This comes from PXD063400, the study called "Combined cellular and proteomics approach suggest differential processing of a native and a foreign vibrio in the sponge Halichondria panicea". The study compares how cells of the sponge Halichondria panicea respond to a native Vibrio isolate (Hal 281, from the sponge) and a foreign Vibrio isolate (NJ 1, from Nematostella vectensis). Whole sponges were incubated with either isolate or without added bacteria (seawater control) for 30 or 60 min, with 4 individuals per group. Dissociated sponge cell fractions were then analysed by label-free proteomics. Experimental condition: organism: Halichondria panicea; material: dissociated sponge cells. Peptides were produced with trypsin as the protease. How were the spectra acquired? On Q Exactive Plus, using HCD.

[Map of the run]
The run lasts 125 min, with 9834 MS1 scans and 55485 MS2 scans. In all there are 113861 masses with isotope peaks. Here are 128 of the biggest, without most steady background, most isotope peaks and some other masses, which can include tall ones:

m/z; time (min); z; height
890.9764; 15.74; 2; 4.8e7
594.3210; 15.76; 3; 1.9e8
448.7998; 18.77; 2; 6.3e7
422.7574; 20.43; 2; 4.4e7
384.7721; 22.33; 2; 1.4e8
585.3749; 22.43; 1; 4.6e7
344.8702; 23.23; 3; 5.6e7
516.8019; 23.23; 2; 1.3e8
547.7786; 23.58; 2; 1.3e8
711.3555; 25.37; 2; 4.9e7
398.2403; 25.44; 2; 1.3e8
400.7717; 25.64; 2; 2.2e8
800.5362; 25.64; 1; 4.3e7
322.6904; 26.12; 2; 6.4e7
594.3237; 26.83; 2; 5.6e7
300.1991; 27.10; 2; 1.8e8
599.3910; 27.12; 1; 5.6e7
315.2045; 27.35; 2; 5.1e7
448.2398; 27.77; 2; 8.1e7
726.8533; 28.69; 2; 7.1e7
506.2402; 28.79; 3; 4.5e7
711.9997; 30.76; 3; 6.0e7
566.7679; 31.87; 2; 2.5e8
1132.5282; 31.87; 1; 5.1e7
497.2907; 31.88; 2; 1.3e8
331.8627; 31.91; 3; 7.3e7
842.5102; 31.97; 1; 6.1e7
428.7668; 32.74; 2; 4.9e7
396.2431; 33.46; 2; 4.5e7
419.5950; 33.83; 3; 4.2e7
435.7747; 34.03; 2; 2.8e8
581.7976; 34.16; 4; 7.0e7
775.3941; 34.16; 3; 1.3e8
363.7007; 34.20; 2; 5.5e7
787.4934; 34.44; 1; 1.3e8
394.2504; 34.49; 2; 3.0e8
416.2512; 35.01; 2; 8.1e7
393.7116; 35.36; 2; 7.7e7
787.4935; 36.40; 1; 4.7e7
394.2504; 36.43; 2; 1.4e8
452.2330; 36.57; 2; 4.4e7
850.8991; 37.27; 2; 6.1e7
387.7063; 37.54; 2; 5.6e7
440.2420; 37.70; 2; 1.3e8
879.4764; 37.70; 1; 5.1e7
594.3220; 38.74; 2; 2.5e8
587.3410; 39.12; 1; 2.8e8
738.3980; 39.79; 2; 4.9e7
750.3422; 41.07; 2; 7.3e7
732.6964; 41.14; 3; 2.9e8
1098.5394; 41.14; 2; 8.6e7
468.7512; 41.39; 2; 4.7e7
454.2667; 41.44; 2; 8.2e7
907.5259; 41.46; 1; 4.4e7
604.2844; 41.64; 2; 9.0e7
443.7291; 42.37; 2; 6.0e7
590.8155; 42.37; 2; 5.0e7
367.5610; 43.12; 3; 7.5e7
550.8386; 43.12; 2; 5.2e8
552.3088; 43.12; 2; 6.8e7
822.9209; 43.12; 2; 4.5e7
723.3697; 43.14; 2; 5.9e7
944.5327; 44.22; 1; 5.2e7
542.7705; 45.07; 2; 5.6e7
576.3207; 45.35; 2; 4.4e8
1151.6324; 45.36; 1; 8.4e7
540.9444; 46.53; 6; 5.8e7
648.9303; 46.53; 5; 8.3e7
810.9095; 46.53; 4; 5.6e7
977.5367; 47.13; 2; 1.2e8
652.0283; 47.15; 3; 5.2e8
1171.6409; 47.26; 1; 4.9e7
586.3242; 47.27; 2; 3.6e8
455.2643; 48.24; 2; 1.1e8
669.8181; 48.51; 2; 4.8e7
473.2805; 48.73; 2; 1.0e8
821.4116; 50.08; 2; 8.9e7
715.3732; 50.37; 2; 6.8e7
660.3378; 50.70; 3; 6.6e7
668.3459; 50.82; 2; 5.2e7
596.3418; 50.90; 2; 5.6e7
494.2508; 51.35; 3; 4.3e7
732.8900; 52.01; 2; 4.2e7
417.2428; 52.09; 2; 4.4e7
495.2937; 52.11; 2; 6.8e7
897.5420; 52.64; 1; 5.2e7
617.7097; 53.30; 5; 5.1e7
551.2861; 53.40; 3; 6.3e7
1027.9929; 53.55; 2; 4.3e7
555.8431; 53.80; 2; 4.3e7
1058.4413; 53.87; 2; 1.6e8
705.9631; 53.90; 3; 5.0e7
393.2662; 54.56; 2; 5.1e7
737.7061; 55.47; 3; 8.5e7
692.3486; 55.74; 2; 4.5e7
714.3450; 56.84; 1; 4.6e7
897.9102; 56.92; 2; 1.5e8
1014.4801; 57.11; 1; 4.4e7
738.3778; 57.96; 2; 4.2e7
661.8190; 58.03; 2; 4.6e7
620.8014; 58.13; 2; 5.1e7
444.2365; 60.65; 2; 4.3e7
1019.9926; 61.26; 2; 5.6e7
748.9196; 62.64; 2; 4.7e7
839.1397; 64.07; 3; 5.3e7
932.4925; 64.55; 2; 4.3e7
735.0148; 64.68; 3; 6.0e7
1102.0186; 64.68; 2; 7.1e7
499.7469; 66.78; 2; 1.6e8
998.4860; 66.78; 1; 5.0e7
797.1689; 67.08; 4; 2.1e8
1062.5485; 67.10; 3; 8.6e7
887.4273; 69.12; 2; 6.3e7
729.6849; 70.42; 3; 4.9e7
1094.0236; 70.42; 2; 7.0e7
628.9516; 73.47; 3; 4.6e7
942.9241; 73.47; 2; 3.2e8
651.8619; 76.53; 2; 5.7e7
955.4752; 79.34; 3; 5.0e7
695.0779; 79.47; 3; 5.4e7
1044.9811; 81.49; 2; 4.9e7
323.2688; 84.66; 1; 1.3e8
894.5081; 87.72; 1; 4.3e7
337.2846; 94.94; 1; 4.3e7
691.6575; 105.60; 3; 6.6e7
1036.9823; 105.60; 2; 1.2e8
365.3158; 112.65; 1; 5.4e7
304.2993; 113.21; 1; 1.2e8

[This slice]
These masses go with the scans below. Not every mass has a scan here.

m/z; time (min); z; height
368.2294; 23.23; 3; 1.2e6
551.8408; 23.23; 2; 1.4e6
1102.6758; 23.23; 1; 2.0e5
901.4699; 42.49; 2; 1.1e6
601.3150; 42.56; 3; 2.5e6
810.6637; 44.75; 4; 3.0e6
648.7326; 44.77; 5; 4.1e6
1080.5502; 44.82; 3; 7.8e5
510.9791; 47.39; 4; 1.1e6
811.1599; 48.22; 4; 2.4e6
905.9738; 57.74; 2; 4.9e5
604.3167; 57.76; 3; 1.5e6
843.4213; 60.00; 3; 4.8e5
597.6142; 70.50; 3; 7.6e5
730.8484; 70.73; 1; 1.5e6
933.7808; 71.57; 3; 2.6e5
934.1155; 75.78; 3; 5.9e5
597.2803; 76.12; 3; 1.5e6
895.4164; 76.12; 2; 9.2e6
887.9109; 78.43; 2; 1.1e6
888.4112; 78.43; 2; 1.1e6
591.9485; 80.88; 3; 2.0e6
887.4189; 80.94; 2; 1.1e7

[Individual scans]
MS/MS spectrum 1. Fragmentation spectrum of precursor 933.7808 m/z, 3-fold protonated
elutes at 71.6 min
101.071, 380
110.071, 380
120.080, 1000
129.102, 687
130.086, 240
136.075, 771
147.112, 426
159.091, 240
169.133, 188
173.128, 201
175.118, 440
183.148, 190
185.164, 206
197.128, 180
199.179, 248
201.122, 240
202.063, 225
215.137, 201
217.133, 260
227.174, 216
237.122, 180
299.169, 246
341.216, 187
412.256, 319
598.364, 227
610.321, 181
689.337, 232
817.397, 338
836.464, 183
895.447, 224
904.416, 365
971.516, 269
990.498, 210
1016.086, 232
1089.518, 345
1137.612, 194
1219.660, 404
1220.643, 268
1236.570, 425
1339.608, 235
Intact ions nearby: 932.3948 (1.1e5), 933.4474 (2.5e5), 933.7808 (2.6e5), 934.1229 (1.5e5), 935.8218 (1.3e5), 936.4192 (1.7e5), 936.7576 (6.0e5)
Peak identities: immonium F 120.080, y1-H2O 129.102, y1 147.112, y12 1236.570, immonium Q 101.071, y9 904.416, y11 1089.518, y8 817.397, int(GQI) 299.169, immonium W 159.091, y1-NH3 130.086, y2-NH3 201.122, y6 689.337, b9 990.498
Leading candidate: SGPFGQIFRPDN(deam)FVFGQSGAGNNWAK
Certainty: medium
Alternative assignments: SGPFGQLFRPDN(deam)FVFGQSGAGNNWAK (very low)

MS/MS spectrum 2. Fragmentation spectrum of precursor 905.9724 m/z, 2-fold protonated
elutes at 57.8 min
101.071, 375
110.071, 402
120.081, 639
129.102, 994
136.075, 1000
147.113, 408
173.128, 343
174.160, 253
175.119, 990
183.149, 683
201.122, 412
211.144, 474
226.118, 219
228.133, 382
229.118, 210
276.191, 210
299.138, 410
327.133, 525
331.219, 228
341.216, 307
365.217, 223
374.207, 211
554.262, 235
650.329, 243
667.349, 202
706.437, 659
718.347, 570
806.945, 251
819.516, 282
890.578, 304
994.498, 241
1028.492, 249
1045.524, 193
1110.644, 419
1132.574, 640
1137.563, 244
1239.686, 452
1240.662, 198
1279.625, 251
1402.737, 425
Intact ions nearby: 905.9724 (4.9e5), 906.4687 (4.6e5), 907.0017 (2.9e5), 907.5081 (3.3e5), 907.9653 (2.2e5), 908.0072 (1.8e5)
Peak identities: immonium Y 136.075, y1 175.119, b2 327.133, a2 299.138, int(LNL) 341.216, y8-NH3 1028.492, b4 554.262, y2 331.219, b5 667.349, y10-NH3 1240.662, y8 1045.524
Leading candidate: YYLNLVLIDDEERR
Certainty: fairly high

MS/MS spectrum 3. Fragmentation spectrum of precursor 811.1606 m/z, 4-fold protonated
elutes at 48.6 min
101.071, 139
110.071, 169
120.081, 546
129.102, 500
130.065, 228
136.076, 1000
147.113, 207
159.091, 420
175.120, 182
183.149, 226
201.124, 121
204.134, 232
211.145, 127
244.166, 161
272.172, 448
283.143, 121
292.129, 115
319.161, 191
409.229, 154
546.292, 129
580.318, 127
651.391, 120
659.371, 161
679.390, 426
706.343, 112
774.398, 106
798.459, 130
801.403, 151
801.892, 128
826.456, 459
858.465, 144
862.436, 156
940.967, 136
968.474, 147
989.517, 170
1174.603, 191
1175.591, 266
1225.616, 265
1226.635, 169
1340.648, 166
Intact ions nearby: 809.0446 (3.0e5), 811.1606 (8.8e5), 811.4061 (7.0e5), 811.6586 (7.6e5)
Peak identities: immonium Y 136.076, immonium F 120.081, b8 826.456, y2 272.172, b7 679.390, immonium W 159.091, y11 1225.616, int(PI-CO) 183.149, b11 1174.603, y1 175.120, b9 989.517, immonium H 110.071, y12 1340.648, y5 659.371, y3 409.229, b15-H2O(2+) 801.403, y8 968.474, immonium Q 101.071, y18(2+) 940.967, a8 798.459, y4 546.292, b15-NH3(2+) 801.892, int(PI) 211.145, b6 580.318, int(SL) 201.124, a7 651.391, int(YQ) 292.129, y13(2+) 706.343, y6 774.398
Leading candidate: RTPPAGVFYQGWSATPIAN(deam)GSLGHDIHHPR isolated at M+1
Certainty: fairly high

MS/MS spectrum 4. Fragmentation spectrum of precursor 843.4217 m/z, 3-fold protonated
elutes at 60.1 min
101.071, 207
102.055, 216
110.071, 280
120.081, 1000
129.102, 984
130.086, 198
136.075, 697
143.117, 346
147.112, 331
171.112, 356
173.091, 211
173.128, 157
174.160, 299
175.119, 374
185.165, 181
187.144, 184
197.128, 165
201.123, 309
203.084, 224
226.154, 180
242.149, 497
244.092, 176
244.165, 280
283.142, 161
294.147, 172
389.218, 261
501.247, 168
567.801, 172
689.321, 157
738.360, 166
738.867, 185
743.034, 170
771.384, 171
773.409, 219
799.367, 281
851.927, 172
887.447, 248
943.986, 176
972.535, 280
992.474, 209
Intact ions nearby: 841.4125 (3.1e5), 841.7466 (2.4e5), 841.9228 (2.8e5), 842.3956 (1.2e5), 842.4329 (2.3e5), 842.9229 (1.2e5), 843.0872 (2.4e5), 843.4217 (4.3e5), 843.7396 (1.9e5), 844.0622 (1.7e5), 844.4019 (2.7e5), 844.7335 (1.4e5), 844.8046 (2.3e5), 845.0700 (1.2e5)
Peak identities: immonium F 120.081, y1-H2O 129.102, immonium Y 136.075, y1 147.112, immonium H 110.071, b9 992.474, immonium Q 101.071, y1-NH3 130.086
Leading candidate: TGTLTTNRM(ox)TVVQSFVN(deam)DVHYK
Certainty: very low
Alternative assignments: TGTLTTN(deam)RM(ox)TVVQSFVNDVHYK (very low); KPKPYTEREPAPPSSSNTYNHK (very low); TGTLTTNRM(ox)TVVQ(deam)SFVNDVHYK (very low)

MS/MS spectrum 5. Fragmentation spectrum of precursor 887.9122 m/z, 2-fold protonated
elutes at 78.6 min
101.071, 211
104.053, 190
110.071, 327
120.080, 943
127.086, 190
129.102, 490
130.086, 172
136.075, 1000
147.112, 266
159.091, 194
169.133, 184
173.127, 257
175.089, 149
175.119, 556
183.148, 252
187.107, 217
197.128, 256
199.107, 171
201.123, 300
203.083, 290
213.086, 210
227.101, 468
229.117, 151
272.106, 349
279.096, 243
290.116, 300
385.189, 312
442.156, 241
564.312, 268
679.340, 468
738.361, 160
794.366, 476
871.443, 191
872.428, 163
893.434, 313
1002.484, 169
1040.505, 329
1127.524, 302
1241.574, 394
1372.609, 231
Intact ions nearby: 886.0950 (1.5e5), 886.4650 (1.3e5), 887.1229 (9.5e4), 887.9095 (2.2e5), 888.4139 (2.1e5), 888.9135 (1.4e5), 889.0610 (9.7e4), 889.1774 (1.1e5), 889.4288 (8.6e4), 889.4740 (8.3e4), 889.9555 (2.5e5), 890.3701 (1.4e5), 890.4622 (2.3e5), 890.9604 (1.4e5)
Peak identities: immonium F 120.080, y1 175.119, y6 794.366, y5 679.340, y10 1241.574, b3-H2O 272.106, y8 1040.505, y7 893.434, b4-H2O 385.189, y9 1127.524, int(SI) 201.123, b3 290.116, b2 203.083, y4 564.312, int(SI-CO) 173.127, y11 1372.609, immonium M 104.053, int(DL) 229.117, a2 175.089
Leading candidate: AMSIMNSFVN(deam)DLFER
Certainty: high

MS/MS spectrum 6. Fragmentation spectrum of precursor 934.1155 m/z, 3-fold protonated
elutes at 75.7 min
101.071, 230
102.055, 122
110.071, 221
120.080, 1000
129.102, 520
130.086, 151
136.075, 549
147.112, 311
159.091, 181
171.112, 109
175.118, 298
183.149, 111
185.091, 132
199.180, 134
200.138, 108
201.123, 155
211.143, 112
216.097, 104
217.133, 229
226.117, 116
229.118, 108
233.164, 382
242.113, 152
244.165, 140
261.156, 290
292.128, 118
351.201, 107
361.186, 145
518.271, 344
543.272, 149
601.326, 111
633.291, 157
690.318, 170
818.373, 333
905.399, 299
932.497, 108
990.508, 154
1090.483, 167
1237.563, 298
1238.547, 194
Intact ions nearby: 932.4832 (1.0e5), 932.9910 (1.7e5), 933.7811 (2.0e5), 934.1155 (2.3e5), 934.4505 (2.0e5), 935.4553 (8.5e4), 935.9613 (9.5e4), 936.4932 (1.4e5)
Peak identities: immonium F 120.080, y1-H2O 129.102, int(LF-CO) 233.164, y4 518.271, y8 818.373, y1 147.112, y9 905.399, y12 1237.563, int(LF) 261.156, immonium Q 101.071, immonium W 159.091, y6 690.318, y11 1090.483, y5 633.291, y2-NH3 201.123, b9 990.508, b3 242.113, y1-NH3 130.086, int(NFV) 361.186, y2-H2O 200.138, int(QS) 216.097
Leading candidate: SGPFGQLFRPDNFVFGQSGAGN(deam)NWAK isolated at M+1
Certainty: medium
Alternative assignments: SGPFGQIFRPDN(deam)FVFGQSGAGN(deam)NWAK (very low)

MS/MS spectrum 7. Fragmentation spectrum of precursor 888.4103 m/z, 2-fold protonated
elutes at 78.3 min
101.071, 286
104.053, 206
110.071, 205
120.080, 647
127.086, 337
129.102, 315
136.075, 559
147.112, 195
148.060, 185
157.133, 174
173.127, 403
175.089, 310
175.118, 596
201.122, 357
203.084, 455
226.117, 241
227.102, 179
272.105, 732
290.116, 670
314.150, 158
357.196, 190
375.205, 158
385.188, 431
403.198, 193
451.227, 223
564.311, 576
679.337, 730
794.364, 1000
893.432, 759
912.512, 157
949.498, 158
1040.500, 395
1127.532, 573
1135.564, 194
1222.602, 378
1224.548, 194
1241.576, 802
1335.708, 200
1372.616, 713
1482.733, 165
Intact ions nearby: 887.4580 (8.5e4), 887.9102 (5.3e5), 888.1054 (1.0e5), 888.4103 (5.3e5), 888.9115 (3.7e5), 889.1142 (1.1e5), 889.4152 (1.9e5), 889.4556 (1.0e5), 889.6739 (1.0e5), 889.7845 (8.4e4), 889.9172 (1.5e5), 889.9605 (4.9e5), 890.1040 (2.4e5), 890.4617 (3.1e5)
Peak identities: y6 794.364, y10 1241.576, y7 893.432, b3-H2O 272.105, y5 679.337, y11 1372.616, b3 290.116, immonium F 120.080, y1 175.118, y4 564.311, y9 1127.532, b2 203.084, b4-H2O 385.188, int(SI-CO) 173.127, y8 1040.500, int(SI) 201.122, a2 175.089, y3 451.227, immonium M 104.053, y10-NH3 1224.548, b4 403.198, a4 375.205
Leading candidate: AMSIMNSFVN(deam)DLFER isolated at M+1
Certainty: fairly high

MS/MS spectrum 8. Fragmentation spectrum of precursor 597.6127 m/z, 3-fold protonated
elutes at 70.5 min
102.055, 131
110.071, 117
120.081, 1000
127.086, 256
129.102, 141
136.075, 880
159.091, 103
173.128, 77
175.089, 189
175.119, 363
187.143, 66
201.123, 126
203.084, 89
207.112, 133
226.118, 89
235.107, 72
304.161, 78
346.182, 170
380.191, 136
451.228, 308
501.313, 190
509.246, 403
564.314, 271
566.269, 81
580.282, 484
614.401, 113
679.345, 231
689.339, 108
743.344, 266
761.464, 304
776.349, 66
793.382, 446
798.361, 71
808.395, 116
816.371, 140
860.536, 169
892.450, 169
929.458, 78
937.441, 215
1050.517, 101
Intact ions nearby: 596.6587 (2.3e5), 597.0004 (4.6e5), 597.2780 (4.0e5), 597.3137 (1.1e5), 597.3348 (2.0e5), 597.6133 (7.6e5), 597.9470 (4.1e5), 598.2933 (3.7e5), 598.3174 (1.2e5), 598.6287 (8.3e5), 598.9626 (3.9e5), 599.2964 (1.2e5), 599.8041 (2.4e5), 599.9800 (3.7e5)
Peak identities: immonium F 120.081, y6 793.382, y1 175.119, y3 451.228, y4 564.314, y5 679.345, a2 175.089, y7 892.450, immonium E 102.055, b2 203.084, y3(2+) 226.118, y2 304.161, y6-NH3 776.349
Leading candidate: AMSIM(ox)NSFVNDLFER isolated at M+1
Certainty: fairly high
Alternative assignments: AMSIM(ox)N(deam)SFVNDLFER (very low)

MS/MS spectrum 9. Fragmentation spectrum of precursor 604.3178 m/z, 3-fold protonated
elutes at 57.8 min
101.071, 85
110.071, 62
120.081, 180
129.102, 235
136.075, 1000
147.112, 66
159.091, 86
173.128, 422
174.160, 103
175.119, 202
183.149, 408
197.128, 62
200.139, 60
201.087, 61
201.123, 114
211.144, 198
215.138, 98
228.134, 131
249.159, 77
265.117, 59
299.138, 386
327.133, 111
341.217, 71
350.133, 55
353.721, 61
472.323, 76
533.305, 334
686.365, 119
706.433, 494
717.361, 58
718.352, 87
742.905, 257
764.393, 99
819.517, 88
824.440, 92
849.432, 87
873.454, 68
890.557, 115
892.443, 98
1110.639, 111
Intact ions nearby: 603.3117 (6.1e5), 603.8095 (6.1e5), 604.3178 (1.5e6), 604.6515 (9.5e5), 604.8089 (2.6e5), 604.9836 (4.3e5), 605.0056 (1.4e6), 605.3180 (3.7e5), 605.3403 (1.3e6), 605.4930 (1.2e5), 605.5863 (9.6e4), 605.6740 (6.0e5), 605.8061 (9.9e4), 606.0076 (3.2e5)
Peak identities: immonium Y 136.075, a2 299.138, y12(2+) 742.905, y1 175.119, y11(2+) 686.365, b2 327.133, y13(2+) 824.440, int(LNL) 341.217
Leading candidate: YYLNLVLIDDEERR
Certainty: fairly high

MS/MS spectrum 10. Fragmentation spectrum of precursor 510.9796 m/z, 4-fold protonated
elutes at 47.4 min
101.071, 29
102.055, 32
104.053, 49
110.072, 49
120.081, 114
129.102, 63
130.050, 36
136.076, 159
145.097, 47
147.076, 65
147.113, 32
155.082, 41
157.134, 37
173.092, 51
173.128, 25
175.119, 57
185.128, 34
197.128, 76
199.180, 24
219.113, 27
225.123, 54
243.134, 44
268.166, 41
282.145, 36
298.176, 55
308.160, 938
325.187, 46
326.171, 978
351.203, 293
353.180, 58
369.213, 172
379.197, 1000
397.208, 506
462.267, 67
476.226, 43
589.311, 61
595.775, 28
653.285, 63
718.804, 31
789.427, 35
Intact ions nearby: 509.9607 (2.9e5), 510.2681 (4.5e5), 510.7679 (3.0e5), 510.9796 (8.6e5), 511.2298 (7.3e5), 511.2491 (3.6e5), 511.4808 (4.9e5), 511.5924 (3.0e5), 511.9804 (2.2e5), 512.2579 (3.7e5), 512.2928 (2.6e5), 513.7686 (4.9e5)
Peak identities: immonium Y 136.076, immonium F 120.081, y10(2+) 653.285, y1 175.119, immonium H 110.072, immonium M 104.053, immonium E 102.055, y11(2+) 718.804, a1 101.071, y9(2+) 595.775
Leading candidate: QDVVYMDEMAHFDRER
Certainty: medium

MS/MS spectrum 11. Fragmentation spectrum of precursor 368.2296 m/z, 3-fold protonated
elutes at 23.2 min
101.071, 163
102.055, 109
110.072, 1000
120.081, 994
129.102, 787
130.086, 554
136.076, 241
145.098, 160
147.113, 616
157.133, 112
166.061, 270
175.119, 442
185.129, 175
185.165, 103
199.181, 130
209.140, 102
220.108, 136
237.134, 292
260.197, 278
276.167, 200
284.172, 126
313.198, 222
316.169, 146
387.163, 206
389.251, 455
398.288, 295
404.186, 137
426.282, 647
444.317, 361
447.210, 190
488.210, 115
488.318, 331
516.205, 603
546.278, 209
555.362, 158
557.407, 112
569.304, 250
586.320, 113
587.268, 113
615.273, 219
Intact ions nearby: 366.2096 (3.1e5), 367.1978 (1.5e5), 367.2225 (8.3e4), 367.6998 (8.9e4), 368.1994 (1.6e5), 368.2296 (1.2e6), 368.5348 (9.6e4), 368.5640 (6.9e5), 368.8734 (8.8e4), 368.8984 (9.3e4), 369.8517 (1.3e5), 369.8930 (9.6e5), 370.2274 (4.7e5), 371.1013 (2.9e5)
Peak identities: immonium F 120.081, y1-H2O 129.102, y1 147.113, y1-NH3 130.086, y4 444.317, y2 260.197, b4 546.278, a1 101.071, y5 557.407
Leading candidate: QRNFIAILK
Certainty: high

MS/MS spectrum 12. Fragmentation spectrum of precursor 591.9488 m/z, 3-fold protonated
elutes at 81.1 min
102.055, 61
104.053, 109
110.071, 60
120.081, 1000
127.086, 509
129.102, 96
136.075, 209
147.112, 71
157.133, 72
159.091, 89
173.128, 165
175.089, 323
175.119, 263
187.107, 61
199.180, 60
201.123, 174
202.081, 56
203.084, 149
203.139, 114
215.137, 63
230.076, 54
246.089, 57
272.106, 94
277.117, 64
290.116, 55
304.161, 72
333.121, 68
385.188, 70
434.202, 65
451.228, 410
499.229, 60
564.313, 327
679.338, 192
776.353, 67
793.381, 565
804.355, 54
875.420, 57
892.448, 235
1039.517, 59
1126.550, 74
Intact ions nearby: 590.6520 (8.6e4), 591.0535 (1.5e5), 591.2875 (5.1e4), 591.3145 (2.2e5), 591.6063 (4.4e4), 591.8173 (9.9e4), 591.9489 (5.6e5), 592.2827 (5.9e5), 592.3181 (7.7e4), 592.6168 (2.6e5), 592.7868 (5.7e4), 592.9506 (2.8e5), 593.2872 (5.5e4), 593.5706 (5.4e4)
Against scan 5, the neutral mass is about 0.99 Da lighter. Recurring here: that scan's b2, b3, y1, y4 and y5. Shifted by that mass: scan 5's y6 to 793.381, y7 to 892.448, y8 to 1039.517, y9 to 1126.550.
Peak identities: immonium F 120.081, y6 793.381, y3 451.228, y4 564.313, a2 175.089, y1 175.119, y7 892.448, y5 679.338, int(SI) 201.123, int(SI-CO) 173.128, b2 203.084, immonium M 104.053, b3-H2O 272.106, y9 1126.550, y2 304.161, b4-H2O 385.188, int(MNS) 333.121, y6-NH3 776.353, y3-NH3 434.202, int(FE) 277.117, immonium E 102.055, y8 1039.517, int(MN) 246.089, y7-NH3 875.420, int(NS) 202.081, b3 290.116, int(ND) 230.076
Leading candidate: AMSIMNSFVNDLFER
Certainty: high

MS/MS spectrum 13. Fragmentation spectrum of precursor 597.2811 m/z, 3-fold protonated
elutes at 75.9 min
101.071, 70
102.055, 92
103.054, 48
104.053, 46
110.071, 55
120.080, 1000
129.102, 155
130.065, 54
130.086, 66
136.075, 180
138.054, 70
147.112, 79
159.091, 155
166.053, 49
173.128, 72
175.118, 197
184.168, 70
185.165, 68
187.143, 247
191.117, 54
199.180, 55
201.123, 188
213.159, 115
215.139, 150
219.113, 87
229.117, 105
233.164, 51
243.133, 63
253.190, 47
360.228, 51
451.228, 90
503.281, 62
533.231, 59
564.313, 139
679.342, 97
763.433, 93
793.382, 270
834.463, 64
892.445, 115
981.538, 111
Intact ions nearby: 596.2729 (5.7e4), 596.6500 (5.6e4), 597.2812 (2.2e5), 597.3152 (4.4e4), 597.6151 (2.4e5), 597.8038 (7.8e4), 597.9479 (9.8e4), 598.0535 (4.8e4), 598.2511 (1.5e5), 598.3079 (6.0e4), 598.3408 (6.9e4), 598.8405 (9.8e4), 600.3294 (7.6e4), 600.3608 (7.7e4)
Peak identities: immonium F 120.080, y6 793.382, y1 175.118, int(SI) 201.123, y4 564.313, y7 892.445, int(DL) 229.117, y5 679.342, immonium E 102.055, y3 451.228, int(SI-CO) 173.128, immonium M 104.053
Leading candidate: AMSIM(ox)NSFVNDLFER
Certainty: low
Alternative assignments: AM(ox)SIMNSFVNDLFER (low)

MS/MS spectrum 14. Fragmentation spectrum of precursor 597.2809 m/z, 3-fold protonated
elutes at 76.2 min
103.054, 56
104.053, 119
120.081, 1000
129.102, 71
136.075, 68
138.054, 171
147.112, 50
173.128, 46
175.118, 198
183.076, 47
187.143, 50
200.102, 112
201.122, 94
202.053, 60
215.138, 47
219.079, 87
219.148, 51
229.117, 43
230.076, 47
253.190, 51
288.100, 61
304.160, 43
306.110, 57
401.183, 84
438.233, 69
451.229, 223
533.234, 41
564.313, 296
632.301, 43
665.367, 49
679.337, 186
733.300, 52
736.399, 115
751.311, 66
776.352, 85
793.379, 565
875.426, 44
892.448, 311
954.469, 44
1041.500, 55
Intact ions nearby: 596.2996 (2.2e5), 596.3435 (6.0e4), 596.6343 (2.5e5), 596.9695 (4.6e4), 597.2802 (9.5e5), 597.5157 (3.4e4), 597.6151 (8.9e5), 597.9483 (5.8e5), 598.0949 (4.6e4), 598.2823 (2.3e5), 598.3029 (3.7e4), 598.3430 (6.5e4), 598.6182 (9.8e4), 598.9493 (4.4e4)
Relative to scan 12, the neutral mass is about 16.00 Da heavier. Recurring here: that scan's y1, y2, y3, y4, y5, y6 and y7. Shifted by that mass: that scan's b2 to 219.079, b3 to 306.110.
Peak identities: immonium F 120.081, y6 793.379, y7 892.448, y4 564.313, y3 451.229, y1 175.118, y5 679.337, immonium M 104.053, int(SI) 201.122, b2 219.079, y6-NH3 776.352, b4-H2O 401.183, b7 751.311, b3-H2O 288.100, b3 306.110, b7-H2O 733.300, int(ND) 230.076, int(SI-CO) 173.128, y7-NH3 875.426, y2 304.160, int(DL) 229.117
Leading candidate: AM(ox)SIMNSFVNDLFER
Certainty: high

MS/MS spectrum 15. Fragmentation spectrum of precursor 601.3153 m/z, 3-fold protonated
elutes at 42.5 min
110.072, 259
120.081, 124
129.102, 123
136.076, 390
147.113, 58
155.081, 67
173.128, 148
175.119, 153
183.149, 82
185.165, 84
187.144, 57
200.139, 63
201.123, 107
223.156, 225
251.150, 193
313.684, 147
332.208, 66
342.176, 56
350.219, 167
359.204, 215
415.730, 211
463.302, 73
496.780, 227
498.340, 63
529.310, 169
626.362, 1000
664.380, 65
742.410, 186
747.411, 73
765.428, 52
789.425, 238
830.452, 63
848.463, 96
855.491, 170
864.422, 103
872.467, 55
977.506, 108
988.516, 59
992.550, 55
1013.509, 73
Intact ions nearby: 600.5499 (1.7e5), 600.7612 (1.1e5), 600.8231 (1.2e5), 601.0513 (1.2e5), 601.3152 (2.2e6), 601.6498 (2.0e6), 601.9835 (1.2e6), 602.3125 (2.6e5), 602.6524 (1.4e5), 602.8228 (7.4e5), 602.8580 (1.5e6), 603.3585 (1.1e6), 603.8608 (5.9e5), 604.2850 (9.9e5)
Peak identities: y6 626.362, immonium Y 136.076, immonium H 110.072, y7 789.425, a2 223.156, y3 359.204, b2 251.150, y5 529.310, b3 350.219, y1 175.119, int(LS-CO) 173.128, y6(2+) 313.684, int(LS) 201.123, b9-H2O 848.463, b4 463.302, b8-H2O 747.411, b10 1013.509, int(PG) 155.081, b3-H2O 332.208, b7 664.380, y3-NH3 342.176, y8-CH4SO 872.467, b8 765.428
Leading candidate: HIVLSGGTTM(ox)YPGLPSR
Certainty: high

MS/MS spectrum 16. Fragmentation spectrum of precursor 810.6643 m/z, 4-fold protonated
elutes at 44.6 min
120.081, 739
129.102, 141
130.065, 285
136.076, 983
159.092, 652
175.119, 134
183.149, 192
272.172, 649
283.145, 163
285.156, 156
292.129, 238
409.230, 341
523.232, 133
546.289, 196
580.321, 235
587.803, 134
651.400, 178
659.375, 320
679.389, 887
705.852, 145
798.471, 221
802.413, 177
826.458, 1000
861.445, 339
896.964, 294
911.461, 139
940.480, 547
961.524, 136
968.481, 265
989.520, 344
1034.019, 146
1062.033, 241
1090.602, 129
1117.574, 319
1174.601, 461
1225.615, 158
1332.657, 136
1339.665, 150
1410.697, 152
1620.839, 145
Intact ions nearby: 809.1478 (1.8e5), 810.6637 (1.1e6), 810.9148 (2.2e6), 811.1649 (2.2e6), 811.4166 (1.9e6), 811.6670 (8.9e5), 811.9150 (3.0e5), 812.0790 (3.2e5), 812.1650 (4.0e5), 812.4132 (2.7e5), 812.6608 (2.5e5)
Peak identities: b8 826.458, immonium Y 136.076, b7 679.389, immonium F 120.081, immonium W 159.092, y2 272.172, y18(2+) 940.480, b11 1174.601, b9 989.520, y3 409.230, y16(2+) 861.445, y5 659.375, b10 1117.574, y17(2+) 896.964, y8 968.481, y20(2+) 1062.033, int(YQ) 292.129, b6 580.321, y4 546.289, y15-NH3(2+) 802.413, y11 1225.615, y13 1410.697, y12 1339.665, y13(2+) 705.852, y15 1620.839, y7 911.461, a9 961.524, y1 175.119, b11(2+) 587.803
Leading candidate: RTPPAGVFYQGWSATPIANGSLGHDIHHPR
Certainty: high

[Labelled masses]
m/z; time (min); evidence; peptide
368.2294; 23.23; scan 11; QRNFIAILK
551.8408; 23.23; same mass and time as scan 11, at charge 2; QRNFIAILK
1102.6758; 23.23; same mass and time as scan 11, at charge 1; QRNFIAILK
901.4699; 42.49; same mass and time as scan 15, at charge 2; HIVLSGGTTM(ox)YPGLPSR
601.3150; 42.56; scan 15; HIVLSGGTTM(ox)YPGLPSR
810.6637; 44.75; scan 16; RTPPAGVFYQGWSATPIANGSLGHDIHHPR
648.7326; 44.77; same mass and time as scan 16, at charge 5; RTPPAGVFYQGWSATPIANGSLGHDIHHPR
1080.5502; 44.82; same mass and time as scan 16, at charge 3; RTPPAGVFYQGWSATPIANGSLGHDIHHPR
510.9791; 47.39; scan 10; QDVVYMDEMAHFDRER (uncertain)
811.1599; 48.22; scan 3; RTPPAGVFYQGWSATPIAN(deam)GSLGHDIHHPR isolated at M+1
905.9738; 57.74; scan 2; YYLNLVLIDDEERR
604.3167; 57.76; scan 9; YYLNLVLIDDEERR
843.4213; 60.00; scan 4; TGTLTTNRM(ox)TVVQSFVN(deam)DVHYK (only a guess)
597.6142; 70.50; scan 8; AMSIM(ox)NSFVNDLFER isolated at M+1
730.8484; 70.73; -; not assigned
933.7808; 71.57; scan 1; SGPFGQIFRPDN(deam)FVFGQSGAGNNWAK (I or L uncertain)
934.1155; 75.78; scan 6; SGPFGQLFRPDNFVFGQSGAGN(deam)NWAK isolated at M+1 (I or L uncertain)
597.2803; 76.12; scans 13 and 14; AM(ox)SIMNSFVNDLFER
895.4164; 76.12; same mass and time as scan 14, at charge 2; AM(ox)SIMNSFVNDLFER
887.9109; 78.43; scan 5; AMSIMNSFVN(deam)DLFER
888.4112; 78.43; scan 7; AMSIMNSFVN(deam)DLFER isolated at M+1
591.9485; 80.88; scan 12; AMSIMNSFVNDLFER
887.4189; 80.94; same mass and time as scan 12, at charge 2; AMSIMNSFVNDLFER